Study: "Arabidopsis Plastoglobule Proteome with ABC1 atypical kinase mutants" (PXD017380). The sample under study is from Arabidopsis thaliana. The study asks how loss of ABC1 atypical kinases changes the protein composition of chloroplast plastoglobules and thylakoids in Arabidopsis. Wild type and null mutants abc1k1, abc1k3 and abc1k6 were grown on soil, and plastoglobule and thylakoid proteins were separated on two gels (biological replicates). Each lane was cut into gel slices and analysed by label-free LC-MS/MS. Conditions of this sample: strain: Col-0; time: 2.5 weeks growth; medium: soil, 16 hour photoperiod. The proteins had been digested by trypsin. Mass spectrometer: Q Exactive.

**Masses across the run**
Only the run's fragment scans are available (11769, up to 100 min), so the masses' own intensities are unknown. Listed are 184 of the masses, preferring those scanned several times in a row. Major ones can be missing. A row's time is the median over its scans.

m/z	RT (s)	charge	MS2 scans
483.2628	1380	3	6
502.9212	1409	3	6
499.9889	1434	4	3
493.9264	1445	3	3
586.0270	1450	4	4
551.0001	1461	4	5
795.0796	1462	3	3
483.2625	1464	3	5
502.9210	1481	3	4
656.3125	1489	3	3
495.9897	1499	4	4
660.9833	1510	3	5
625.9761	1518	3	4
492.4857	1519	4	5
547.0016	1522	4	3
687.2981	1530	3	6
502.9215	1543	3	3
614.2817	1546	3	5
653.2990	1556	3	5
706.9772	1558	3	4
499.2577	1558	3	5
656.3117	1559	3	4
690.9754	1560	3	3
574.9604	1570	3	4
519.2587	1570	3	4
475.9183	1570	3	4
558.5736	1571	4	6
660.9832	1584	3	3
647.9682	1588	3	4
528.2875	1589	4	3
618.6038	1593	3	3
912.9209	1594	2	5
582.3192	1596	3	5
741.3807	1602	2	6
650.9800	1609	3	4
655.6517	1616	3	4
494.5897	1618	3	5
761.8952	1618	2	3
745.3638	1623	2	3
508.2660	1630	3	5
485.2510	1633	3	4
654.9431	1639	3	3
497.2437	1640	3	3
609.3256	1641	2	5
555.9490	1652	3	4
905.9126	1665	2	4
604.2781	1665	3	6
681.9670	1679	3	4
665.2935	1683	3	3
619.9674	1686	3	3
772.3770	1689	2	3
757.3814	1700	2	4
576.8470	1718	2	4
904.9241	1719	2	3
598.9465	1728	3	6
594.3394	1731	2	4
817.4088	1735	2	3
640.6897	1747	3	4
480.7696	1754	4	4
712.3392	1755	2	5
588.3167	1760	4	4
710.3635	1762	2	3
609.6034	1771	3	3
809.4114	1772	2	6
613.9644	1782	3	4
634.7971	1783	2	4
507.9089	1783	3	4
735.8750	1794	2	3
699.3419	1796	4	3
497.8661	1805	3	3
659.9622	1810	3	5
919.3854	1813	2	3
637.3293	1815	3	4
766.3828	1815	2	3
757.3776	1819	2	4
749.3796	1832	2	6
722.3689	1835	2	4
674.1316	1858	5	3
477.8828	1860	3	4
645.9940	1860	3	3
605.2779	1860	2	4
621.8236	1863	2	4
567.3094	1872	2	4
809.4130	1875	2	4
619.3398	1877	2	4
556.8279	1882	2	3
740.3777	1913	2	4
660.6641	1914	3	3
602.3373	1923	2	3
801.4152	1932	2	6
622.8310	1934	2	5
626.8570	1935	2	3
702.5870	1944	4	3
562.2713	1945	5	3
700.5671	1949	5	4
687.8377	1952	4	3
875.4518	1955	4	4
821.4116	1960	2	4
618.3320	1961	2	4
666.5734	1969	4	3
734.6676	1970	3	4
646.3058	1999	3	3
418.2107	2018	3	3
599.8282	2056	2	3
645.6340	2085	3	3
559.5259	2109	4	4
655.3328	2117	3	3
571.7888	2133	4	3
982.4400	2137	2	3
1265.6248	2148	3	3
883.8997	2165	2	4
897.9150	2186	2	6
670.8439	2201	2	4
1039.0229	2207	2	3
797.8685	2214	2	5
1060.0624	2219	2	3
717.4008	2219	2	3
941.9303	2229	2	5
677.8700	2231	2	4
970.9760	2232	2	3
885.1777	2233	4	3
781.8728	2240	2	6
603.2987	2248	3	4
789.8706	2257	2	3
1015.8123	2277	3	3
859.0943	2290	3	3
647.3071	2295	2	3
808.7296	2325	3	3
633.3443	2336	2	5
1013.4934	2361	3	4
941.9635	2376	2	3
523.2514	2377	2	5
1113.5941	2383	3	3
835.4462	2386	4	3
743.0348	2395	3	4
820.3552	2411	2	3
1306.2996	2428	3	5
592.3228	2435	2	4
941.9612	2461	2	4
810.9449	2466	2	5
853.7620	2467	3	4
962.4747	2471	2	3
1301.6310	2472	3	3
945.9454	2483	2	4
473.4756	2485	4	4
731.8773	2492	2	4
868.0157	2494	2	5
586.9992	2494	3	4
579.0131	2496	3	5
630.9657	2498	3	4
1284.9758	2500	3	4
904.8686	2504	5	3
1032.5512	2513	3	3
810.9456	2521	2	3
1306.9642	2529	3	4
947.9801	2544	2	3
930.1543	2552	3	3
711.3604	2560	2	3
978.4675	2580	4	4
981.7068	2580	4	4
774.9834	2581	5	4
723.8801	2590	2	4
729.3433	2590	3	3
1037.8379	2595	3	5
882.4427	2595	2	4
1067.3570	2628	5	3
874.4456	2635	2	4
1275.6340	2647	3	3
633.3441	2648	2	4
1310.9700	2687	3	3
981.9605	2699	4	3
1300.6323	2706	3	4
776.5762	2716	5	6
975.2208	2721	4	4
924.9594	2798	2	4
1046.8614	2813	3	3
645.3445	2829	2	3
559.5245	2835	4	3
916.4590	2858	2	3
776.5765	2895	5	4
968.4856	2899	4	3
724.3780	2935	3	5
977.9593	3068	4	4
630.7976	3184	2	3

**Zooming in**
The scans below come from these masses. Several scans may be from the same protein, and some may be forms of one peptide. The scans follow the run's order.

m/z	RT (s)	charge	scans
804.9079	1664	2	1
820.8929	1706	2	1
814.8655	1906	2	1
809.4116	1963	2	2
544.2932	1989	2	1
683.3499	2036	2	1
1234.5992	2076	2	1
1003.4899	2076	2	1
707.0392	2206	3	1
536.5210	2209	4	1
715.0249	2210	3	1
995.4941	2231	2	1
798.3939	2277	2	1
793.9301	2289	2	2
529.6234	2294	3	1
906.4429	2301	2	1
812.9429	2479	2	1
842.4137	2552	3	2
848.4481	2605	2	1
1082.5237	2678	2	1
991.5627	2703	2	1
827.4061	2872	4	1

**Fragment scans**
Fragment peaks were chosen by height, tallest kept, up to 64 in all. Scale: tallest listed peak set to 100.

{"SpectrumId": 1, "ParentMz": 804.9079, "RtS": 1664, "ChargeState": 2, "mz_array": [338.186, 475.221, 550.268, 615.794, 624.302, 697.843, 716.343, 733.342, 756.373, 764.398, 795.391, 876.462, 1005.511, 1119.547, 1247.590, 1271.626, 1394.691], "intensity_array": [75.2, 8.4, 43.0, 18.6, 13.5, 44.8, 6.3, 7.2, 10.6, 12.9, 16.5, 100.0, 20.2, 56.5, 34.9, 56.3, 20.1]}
Sequence: TLFQNEPTKPDYR, probability 0.99
Ions assigned:
mz,ion
338.186,y2
550.268,y4
615.794,y10-NH3++
624.302,y10++
697.843,y11++
733.342,b6
876.462,y7
1005.511,y8
1119.547,y9
1247.590,y10
1271.626,b11
1394.691,y11

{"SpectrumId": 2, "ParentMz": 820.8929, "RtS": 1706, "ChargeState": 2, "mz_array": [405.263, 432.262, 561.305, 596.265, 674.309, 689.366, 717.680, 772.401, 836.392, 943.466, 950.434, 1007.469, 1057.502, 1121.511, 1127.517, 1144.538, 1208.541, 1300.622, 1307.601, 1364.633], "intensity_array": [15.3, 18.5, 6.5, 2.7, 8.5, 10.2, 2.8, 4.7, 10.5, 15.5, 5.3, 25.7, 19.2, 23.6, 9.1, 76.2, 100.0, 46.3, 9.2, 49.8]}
Sequence: YLGVSNGNM[+15.9949]QEGSLR, probability 0.99
Ions assigned:
mz,ion
432.262,y4
561.305,y5
596.265,y11-NH3++
674.309,b7-NH3
689.366,y6
772.401,y7-CH4SO
836.392,y7
943.466,y9-CH4SO
950.434,y8
1007.469,y9
1121.511,y10
1144.538,y11-CH4SO
1208.541,y11
1307.601,y12
1364.633,y13

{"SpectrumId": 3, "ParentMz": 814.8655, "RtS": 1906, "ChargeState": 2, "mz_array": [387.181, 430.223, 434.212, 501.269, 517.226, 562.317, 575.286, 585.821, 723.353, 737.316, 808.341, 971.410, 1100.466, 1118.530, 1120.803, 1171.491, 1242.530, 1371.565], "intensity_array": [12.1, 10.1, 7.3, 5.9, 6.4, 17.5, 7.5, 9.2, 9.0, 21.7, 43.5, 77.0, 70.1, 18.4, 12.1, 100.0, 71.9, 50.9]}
Sequence: SGIEAAEYAC[+57.0215]E[+14.0157]MQR, probability 0.80; SGIEAAEYAC[+57.0215]EMQR[+14.0157], probability 0.05
Localization is not certain.
Ions assigned, taking the likeliest candidate:
mz,ion
387.181,b4
434.212,y3
737.316,y5
808.341,y6
971.410,y7
1100.466,y8
1171.491,y9
1242.530,y10
1371.565,y11

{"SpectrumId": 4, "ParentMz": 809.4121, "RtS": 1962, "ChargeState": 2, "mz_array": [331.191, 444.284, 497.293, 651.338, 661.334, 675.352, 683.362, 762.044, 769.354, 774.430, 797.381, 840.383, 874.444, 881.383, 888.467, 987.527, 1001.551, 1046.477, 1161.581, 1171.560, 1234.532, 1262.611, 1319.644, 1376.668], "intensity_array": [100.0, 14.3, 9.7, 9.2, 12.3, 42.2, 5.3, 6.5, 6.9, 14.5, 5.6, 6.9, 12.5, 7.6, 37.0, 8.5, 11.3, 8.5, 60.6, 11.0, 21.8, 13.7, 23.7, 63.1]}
Sequence: GALGGTC[+57.0215]LNVGC[+71.0371]IPSK, probability 0.75
Ions assigned:
mz,ion
444.284,y4
675.352,y6
774.430,y7
888.467,y8
1001.551,y9
1161.581,y10
1262.611,y11
1319.644,y12
1376.668,y13

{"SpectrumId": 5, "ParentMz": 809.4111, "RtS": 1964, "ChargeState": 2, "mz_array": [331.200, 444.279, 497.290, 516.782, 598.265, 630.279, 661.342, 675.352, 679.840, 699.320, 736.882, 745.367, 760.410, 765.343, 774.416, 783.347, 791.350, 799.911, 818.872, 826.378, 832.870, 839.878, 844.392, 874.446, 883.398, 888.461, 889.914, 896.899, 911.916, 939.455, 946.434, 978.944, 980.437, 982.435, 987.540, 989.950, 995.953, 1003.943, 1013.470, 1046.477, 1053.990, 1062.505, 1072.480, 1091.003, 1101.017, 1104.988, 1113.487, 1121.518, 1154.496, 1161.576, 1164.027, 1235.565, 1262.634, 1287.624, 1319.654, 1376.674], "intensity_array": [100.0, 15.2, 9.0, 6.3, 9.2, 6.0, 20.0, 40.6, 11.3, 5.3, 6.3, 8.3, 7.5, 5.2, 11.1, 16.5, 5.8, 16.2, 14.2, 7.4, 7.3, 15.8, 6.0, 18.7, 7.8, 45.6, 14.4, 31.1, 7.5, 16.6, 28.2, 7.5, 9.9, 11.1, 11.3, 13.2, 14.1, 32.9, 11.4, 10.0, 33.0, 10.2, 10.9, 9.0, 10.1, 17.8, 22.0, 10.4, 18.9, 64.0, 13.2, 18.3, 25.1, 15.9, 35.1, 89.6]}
Sequence: GALGGTC[+71.0371]LNVGC[+57.0215]IPSK, probability 0.90
Ions assigned:
mz,ion
331.200,y3
444.279,y4
661.342,y6
679.840,y13-H2O++
736.882,y14-NH3++
745.367,y14++
760.410,y7
874.446,y8
939.455,b10-H2O
987.540,y9
1161.576,y10
1262.634,y11
1287.624,b13
1319.654,y12
1376.674,y13

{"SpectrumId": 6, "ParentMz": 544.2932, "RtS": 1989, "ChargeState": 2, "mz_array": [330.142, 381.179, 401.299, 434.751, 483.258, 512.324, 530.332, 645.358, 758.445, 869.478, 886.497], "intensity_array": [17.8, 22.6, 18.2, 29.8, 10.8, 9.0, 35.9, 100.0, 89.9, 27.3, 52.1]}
Sequence: SNQLDEILR, probability 0.99
Ions assigned:
mz,ion
330.142,b3
434.751,y7-H2O++
512.324,y4-H2O
530.332,y4
645.358,y5
758.445,y6
869.478,y7-NH3
886.497,y7

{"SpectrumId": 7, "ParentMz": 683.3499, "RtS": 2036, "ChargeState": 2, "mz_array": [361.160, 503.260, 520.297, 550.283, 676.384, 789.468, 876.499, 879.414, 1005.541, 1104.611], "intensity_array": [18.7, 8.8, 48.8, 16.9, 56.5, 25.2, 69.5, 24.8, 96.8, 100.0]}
Sequence: NM[+15.9949]VESLGVPTFR, probability 0.99
Ions assigned:
mz,ion
361.160,b3
503.260,y4-NH3
520.297,y4
676.384,y6
789.468,y7
876.499,y8
1005.541,y9
1104.611,y10

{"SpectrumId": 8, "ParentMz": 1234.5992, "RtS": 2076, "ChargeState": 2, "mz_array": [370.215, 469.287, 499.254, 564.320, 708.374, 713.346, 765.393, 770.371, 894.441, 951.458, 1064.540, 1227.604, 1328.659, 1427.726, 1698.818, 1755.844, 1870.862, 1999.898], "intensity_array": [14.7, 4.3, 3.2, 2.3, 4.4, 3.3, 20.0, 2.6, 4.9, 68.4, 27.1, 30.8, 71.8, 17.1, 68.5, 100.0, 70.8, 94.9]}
Sequence: VAAQVEDGPC[+71.0371]VTYIGEGGSGNFVK, probability 0.75
Ions assigned:
mz,ion
370.215,b4
564.320,y5
708.374,y7
713.346,b7
765.393,y8
770.371,b8
894.441,y9
951.458,y10
1064.540,y11
1227.604,y12
1328.659,y13
1427.726,y14
1698.818,y16
1755.844,y17
1870.862,y18
1999.898,y19

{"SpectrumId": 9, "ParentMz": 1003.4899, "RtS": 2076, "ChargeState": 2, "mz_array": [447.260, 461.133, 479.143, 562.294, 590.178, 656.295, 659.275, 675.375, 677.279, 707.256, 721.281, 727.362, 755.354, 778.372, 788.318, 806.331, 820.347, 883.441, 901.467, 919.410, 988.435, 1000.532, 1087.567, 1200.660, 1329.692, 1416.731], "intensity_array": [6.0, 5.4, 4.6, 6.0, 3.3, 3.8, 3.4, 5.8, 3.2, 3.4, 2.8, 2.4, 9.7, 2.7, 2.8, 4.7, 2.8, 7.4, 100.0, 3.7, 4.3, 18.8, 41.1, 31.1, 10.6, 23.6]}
Sequence: VVEDM[+15.9949]SELSVPELDSNVK, probability 0.99
Ions assigned:
mz,ion
447.260,y4
562.294,y5
656.295,internal-PELDSN
659.275,b6-H2O
675.375,y6
677.279,b6
788.318,b7-H2O
806.331,b7
883.441,y8-H2O
901.467,y8
919.410,b8
988.435,b9-H2O
1000.532,y9
1087.567,y10
1200.660,y11
1329.692,y12
1416.731,y13

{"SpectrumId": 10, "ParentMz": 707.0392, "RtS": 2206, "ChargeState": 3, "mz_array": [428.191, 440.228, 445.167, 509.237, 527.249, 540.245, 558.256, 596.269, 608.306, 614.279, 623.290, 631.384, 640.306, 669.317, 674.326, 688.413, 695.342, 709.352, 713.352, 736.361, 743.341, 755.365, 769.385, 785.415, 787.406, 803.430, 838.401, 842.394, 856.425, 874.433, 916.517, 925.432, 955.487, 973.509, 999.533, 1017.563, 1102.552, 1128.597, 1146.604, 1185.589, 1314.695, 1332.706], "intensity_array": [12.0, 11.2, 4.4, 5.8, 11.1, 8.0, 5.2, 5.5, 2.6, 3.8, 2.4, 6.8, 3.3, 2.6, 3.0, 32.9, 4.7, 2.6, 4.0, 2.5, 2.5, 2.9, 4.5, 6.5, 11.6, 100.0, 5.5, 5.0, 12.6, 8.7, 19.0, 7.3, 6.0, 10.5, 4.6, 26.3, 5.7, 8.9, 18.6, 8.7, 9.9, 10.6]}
Sequence: FISPNEVSVETIDGGNTIVK, probability 0.90
Ions assigned:
mz,ion
527.249,internal-PNEVS
631.384,y6
688.413,y7
769.385,b7-H2O
785.415,y8-H2O
787.406,b7
803.430,y8
856.425,b8-H2O
874.433,b8
916.517,y9
955.487,b9-H2O
973.509,b9
1017.563,y10
1102.552,b10
1128.597,y11-H2O
1146.604,y11
1185.589,b11-H2O
1314.695,y13-H2O
1332.706,y13

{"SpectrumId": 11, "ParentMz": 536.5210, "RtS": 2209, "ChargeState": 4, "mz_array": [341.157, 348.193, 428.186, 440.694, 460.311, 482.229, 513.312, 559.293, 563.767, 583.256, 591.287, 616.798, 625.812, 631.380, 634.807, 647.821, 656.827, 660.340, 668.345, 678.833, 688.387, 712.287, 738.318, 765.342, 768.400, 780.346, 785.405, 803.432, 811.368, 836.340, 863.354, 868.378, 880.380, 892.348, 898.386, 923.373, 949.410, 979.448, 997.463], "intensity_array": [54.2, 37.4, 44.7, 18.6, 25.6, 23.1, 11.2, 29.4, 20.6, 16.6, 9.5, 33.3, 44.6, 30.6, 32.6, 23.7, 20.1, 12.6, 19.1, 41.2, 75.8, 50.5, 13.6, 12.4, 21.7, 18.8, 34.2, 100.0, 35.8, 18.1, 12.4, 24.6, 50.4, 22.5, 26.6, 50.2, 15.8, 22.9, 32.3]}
Relative to scan 10, the neutral mass is about 23.96 Da heavier. The peaks in common include scan 10's y6 and y8. Shifted by that mass: scan 10's b7 to 811.368, b8 to 898.386, b9 to 997.463.
Sequence: FISPNEVSVETIDGGNTIVK with an aluminium ion in place of three protons (+23.958 Da); the site is not settled, probability 0.90
Ions assigned:
mz,ion
348.193,b3
460.311,y4
559.293,b5
631.380,y6
688.387,y7
712.287,b6
785.405,y8-H2O
803.432,y8
811.368,b7
880.380,b8-H2O
898.386,b8
979.448,b9-H2O
997.463,b9

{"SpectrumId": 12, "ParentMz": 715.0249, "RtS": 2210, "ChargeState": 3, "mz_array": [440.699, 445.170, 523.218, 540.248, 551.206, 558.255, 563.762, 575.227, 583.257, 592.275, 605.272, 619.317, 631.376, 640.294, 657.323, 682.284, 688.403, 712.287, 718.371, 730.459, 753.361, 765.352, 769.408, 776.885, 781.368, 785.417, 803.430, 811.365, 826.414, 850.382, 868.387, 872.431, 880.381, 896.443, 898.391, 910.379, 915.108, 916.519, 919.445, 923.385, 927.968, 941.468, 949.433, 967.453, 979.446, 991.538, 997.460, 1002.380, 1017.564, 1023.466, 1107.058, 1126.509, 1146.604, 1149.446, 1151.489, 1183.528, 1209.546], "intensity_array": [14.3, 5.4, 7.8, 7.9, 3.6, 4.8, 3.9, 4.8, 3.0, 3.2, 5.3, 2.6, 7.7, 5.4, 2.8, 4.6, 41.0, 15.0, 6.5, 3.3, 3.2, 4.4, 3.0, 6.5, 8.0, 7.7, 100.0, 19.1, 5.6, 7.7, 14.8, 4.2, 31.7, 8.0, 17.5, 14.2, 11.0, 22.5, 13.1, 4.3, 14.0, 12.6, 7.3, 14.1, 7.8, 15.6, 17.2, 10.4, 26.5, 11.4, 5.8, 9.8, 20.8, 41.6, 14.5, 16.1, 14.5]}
Sequence: FISPNEVSVETIDGGNTIVK with an aluminium ion in place of three protons (+23.958 Da); the site is not settled, probability 0.40
Ions assigned:
mz,ion
551.206,internal-PNE[+23.9581]VS
631.376,y6
688.403,y7
712.287,b6
785.417,y8-H2O
803.430,y8
811.365,b7
880.381,b8-H2O
898.391,b8
916.519,y9
979.446,b9-H2O
997.460,b9
1017.564,y10
1126.509,b10
1146.604,y11
1209.546,b11-H2O

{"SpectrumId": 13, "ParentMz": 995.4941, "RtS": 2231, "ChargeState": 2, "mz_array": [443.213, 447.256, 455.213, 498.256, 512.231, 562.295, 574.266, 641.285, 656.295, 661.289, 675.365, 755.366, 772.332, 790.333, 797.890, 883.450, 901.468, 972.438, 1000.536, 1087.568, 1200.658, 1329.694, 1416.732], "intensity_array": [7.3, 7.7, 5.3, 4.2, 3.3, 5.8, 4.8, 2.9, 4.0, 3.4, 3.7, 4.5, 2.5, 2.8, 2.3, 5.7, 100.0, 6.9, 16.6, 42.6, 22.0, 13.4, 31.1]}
Against scan 9, this peptide measures about 15.99 Da lighter. Shared peaks include that scan's y4, y6, y8, y9, y10, y11, y12 and y13. Moved by the same mass: scan 9's b6 to 661.289, b7 to 790.333.
Sequence: VVEDMSELSVPELDSNVK, probability 0.99
Ions assigned:
mz,ion
443.213,b4
447.256,y4
455.213,internal-PELD
656.295,internal-PELDSN
661.289,b6
675.365,y6
790.333,b7
883.450,y8-H2O
901.468,y8
972.438,b9-H2O
1000.536,y9
1087.568,y10
1200.658,y11
1329.694,y12
1416.732,y13

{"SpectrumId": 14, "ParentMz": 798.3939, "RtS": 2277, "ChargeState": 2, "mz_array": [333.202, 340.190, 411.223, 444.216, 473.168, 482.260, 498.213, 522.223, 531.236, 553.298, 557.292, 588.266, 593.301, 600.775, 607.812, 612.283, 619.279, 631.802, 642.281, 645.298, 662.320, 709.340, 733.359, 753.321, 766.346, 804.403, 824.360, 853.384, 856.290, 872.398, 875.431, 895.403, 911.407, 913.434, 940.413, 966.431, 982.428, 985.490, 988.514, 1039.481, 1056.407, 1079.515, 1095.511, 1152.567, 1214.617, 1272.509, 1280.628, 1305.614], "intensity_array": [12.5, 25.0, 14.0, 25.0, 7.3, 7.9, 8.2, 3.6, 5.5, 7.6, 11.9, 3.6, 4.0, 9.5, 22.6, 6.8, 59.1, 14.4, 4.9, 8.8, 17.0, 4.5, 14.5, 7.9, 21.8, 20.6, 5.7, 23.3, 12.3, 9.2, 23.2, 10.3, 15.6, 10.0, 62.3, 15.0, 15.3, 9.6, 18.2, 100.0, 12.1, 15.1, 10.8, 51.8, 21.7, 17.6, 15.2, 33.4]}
Sequence: DSIQIVSSFPDMEK, probability 0.90
Ions assigned:
mz,ion
444.216,b4
522.223,y4
557.292,b5
619.279,y5
631.802,y11-H2O++
766.346,y6
853.384,y7
940.413,y8
1039.481,y9
1152.567,y10
1280.628,y11

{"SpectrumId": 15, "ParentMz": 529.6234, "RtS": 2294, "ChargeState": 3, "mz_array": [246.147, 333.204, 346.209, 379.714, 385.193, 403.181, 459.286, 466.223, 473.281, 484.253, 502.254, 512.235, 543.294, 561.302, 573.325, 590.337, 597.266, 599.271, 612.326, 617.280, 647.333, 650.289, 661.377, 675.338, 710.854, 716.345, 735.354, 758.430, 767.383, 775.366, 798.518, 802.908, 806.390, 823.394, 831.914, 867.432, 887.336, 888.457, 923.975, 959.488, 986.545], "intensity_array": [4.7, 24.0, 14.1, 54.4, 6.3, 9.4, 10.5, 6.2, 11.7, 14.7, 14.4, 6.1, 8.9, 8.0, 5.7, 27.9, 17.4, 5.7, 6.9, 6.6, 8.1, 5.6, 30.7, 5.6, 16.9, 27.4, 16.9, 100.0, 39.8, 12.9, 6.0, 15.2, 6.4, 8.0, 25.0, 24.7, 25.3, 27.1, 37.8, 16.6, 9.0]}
Sequence: VSSVEVDLPAMLAQK, probability 0.99
Ions assigned:
mz,ion
246.147,a3
346.209,y3
379.714,y7++
403.181,internal-SSVE
459.286,y4
502.254,b5
543.294,y10++
590.337,y5
661.377,y6
716.345,b7
758.430,y7
986.545,y9

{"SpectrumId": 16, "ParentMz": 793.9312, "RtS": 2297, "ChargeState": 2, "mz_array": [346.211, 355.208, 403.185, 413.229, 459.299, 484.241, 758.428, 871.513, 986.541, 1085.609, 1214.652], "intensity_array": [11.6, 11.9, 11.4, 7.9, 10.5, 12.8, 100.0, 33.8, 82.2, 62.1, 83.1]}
Same neutral mass as scan 15, at another charge and at about the same time. The peaks in common include that scan's y3, y7 and y9.
Sequence: VSSVEVDLPAMLAQK, probability 0.99
Ions assigned:
mz,ion
346.211,y3
403.185,internal-SSVE
459.299,y4
484.241,b5-H2O
758.428,y7
871.513,y8
986.541,y9
1085.609,y10
1214.652,y11

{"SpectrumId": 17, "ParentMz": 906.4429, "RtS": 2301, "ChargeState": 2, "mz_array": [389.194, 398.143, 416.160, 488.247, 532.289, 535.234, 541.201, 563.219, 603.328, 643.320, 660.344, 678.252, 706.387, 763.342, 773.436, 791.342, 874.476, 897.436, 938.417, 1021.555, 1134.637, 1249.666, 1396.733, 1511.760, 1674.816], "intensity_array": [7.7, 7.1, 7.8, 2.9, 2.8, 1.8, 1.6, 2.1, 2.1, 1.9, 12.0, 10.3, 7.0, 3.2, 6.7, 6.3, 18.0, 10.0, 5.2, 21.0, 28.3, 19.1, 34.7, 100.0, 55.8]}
Sequence: HYDFDLFTIGAGSGGVR, probability 0.99
Ions assigned:
mz,ion
398.143,b3-H2O
416.160,b3
532.289,y6
535.234,a4
541.201,internal-YDFD
563.219,b4
603.328,y7
643.320,y8-NH3
660.344,y8
678.252,b5
763.342,a6
773.436,y9
791.342,b6
874.476,y10
897.436,p-H2O++
938.417,b7
1021.555,y11
1134.637,y12
1249.666,y13
1396.733,y14
1511.760,y15
1674.816,y16

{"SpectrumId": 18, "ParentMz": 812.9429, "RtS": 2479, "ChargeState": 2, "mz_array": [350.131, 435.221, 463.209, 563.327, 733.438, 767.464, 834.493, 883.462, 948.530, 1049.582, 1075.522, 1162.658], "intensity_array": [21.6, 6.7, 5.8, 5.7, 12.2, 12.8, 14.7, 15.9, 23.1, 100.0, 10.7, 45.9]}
Sequence: FSDLLTNTGIQFLR, probability 0.99
Ions assigned:
mz,ion
350.131,b3
563.327,y4
733.438,y6
834.493,y7
948.530,y8
1049.582,y9
1162.658,y10

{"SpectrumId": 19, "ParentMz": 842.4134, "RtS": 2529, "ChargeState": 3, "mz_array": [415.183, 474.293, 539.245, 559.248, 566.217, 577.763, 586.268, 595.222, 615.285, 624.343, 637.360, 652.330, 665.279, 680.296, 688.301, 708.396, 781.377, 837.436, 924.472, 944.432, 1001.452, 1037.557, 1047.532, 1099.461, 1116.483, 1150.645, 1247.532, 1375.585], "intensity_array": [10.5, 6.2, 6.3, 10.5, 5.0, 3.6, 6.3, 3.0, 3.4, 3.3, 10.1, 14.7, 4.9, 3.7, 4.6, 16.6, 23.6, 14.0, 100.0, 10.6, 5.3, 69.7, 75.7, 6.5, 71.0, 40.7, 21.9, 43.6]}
Sequence: MVHNGIEYGDMQLISEAYDVLK, probability 0.99
Ions assigned:
mz,ion
474.293,y4
539.245,b5
637.360,y5
652.330,b6
688.301,b12++
708.396,y6
781.377,b7
837.436,y7
924.472,y8
944.432,b8
1001.452,b9
1037.557,y9
1099.461,b10-NH3
1116.483,b10
1150.645,y10
1247.532,b11
1375.585,b12

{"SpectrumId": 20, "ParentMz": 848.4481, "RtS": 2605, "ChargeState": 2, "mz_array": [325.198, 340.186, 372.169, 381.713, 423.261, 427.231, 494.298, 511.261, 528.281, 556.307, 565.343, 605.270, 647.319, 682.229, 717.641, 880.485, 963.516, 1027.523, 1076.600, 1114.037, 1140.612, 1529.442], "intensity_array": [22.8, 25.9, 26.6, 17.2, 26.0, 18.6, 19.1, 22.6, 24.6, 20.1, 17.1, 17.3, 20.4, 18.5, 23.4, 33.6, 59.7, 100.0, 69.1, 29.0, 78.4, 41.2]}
Sequence: LAANWIM[+15.9949]SDIAAYLK, probability 0.90
Ions assigned:
mz,ion
372.169,internal-ANW
423.261,y3
494.298,y4
565.343,y5
880.485,y8
1027.523,y9
1140.612,y10

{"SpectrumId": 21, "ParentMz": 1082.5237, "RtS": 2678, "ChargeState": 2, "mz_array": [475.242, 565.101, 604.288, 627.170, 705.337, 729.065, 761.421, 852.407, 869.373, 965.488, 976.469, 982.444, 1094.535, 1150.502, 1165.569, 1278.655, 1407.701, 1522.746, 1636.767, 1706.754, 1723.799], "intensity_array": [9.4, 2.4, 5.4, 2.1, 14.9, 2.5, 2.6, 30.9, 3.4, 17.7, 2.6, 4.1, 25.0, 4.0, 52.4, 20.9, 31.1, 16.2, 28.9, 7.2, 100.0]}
Sequence: NVGGLSNDELAEIFTEWNR, probability 0.99
Ions assigned:
mz,ion
475.242,y3
604.288,y4
705.337,y5
852.407,y6
869.373,b9-NH3
965.488,y7
982.444,b10-NH3
1094.535,y8
1165.569,y9
1278.655,y10
1407.701,y11
1522.746,y12
1636.767,y13
1723.799,y14

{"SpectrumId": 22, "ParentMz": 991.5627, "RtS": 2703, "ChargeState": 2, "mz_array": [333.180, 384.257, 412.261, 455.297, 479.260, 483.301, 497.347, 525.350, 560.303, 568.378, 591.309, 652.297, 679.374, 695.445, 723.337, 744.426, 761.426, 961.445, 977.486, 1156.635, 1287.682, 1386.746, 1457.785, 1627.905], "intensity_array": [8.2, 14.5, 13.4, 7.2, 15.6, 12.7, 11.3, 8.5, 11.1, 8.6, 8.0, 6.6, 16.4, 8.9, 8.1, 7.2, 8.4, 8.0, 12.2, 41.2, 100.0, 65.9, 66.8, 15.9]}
Sequence: IGLAGLAVMGQNLALNIADK, probability 0.90
Ions assigned:
mz,ion
333.180,y3
412.261,b5
560.303,y5
695.445,b8
744.426,y7
1156.635,y11
1287.682,y12
1386.746,y13
1457.785,y14
1627.905,y16

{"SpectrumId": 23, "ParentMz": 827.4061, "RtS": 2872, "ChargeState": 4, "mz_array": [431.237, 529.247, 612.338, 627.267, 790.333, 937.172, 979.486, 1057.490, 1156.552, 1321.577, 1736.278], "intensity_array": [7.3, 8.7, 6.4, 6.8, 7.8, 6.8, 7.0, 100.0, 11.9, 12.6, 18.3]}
Sequence: TIDNFFNETEQLAFNPGLVVPGIYYSDDK, probability 0.60
Ions assigned:
mz,ion
529.247,y9++
627.267,y5
790.333,y6
1057.490,y9
1156.552,y10
1321.577,b11-H2O

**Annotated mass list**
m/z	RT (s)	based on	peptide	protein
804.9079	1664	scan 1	TLFQNEPTKPDYR	EMB2360
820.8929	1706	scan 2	YLGVSNGNM[+15.9949]QEGSLR	GATB
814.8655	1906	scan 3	SGIEAAEYAC[+57.0215]E[+14.0157]MQR (site uncertain)	GATB
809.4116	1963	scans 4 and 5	GALGGTC[+71.0371]LNVGC[+57.0215]IPSK	LPD1 (or a close relative)
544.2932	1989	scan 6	SNQLDEILR	GATB
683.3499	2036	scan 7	NM[+15.9949]VESLGVPTFR	EMB3003
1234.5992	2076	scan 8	VAAQVEDGPC[+71.0371]VTYIGEGGSGNFVK (uncertain)	PGD1 (or a close relative), if the peptide is right
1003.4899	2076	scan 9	VVEDM[+15.9949]SELSVPELDSNVK	HISN8
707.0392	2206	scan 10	FISPNEVSVETIDGGNTIVK	LPD1
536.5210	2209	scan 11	FISPNEVSVETIDGGNTIVK and an aluminium ion in place of three protons (+23.958 Da), position not fixed by the fragments	LPD1
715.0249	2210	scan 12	FISPNEVSVETIDGGNTIVK with an aluminium ion in place of three protons (+23.958 Da) (unlocalised) (only a guess)	LPD1, if the peptide is right
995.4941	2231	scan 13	VVEDMSELSVPELDSNVK	HISN8
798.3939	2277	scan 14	DSIQIVSSFPDMEK	TIG
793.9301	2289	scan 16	VSSVEVDLPAMLAQK	LPD1 (or a close relative)
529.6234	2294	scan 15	VSSVEVDLPAMLAQK	LPD1 (or a close relative)
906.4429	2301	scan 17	HYDFDLFTIGAGSGGVR	EMB2360
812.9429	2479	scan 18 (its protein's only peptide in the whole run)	FSDLLTNTGIQFLR	NDC1 (rests on one peptide)
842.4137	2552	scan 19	MVHNGIEYGDMQLISEAYDVLK	PGD1 (or a close relative)
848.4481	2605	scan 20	LAANWIM[+15.9949]SDIAAYLK	GATB
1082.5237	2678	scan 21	NVGGLSNDELAEIFTEWNR	PGD3
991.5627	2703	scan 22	IGLAGLAVMGQNLALNIADK	PGD3
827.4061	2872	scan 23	TIDNFFNETEQLAFNPGLVVPGIYYSDDK (uncertain)	CAT3, if the peptide is right

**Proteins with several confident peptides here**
- Scans 1 and 17: 2 peptides of Glutathione reductase, chloroplastic (EMB2360, P42770). These scans cover residues 85-101 and 417-429 of its 565 residues.
- Scans 2, 3, 6 and 20: 4 peptides of Glutamyl-tRNA(Gln) amidotransferase subunit B, chloroplastic/mitochondrial (GATB, Q9FV81). These scans cover residues 60-68, 232-245, 249-263 and 413-427 of its 550 residues.
- Scans 5, 10, 11, 15 and 16: 3 peptides of Dihydrolipoyl dehydrogenase 1, mitochondrial (LPD1, Q9M5K3). These scans cover residues 76-91, 114-128 and 157-176 of its 507 residues. 2 of the peptides could also come from a close relative. Scans 4 and 12 may belong here too.
- Scans 21 and 22: 2 peptides of 6-phosphogluconate dehydrogenase, decarboxylating 3, chloroplastic (PGD3, Q9FFR3). These scans cover residues 9-28 and 211-229 of its 487 residues.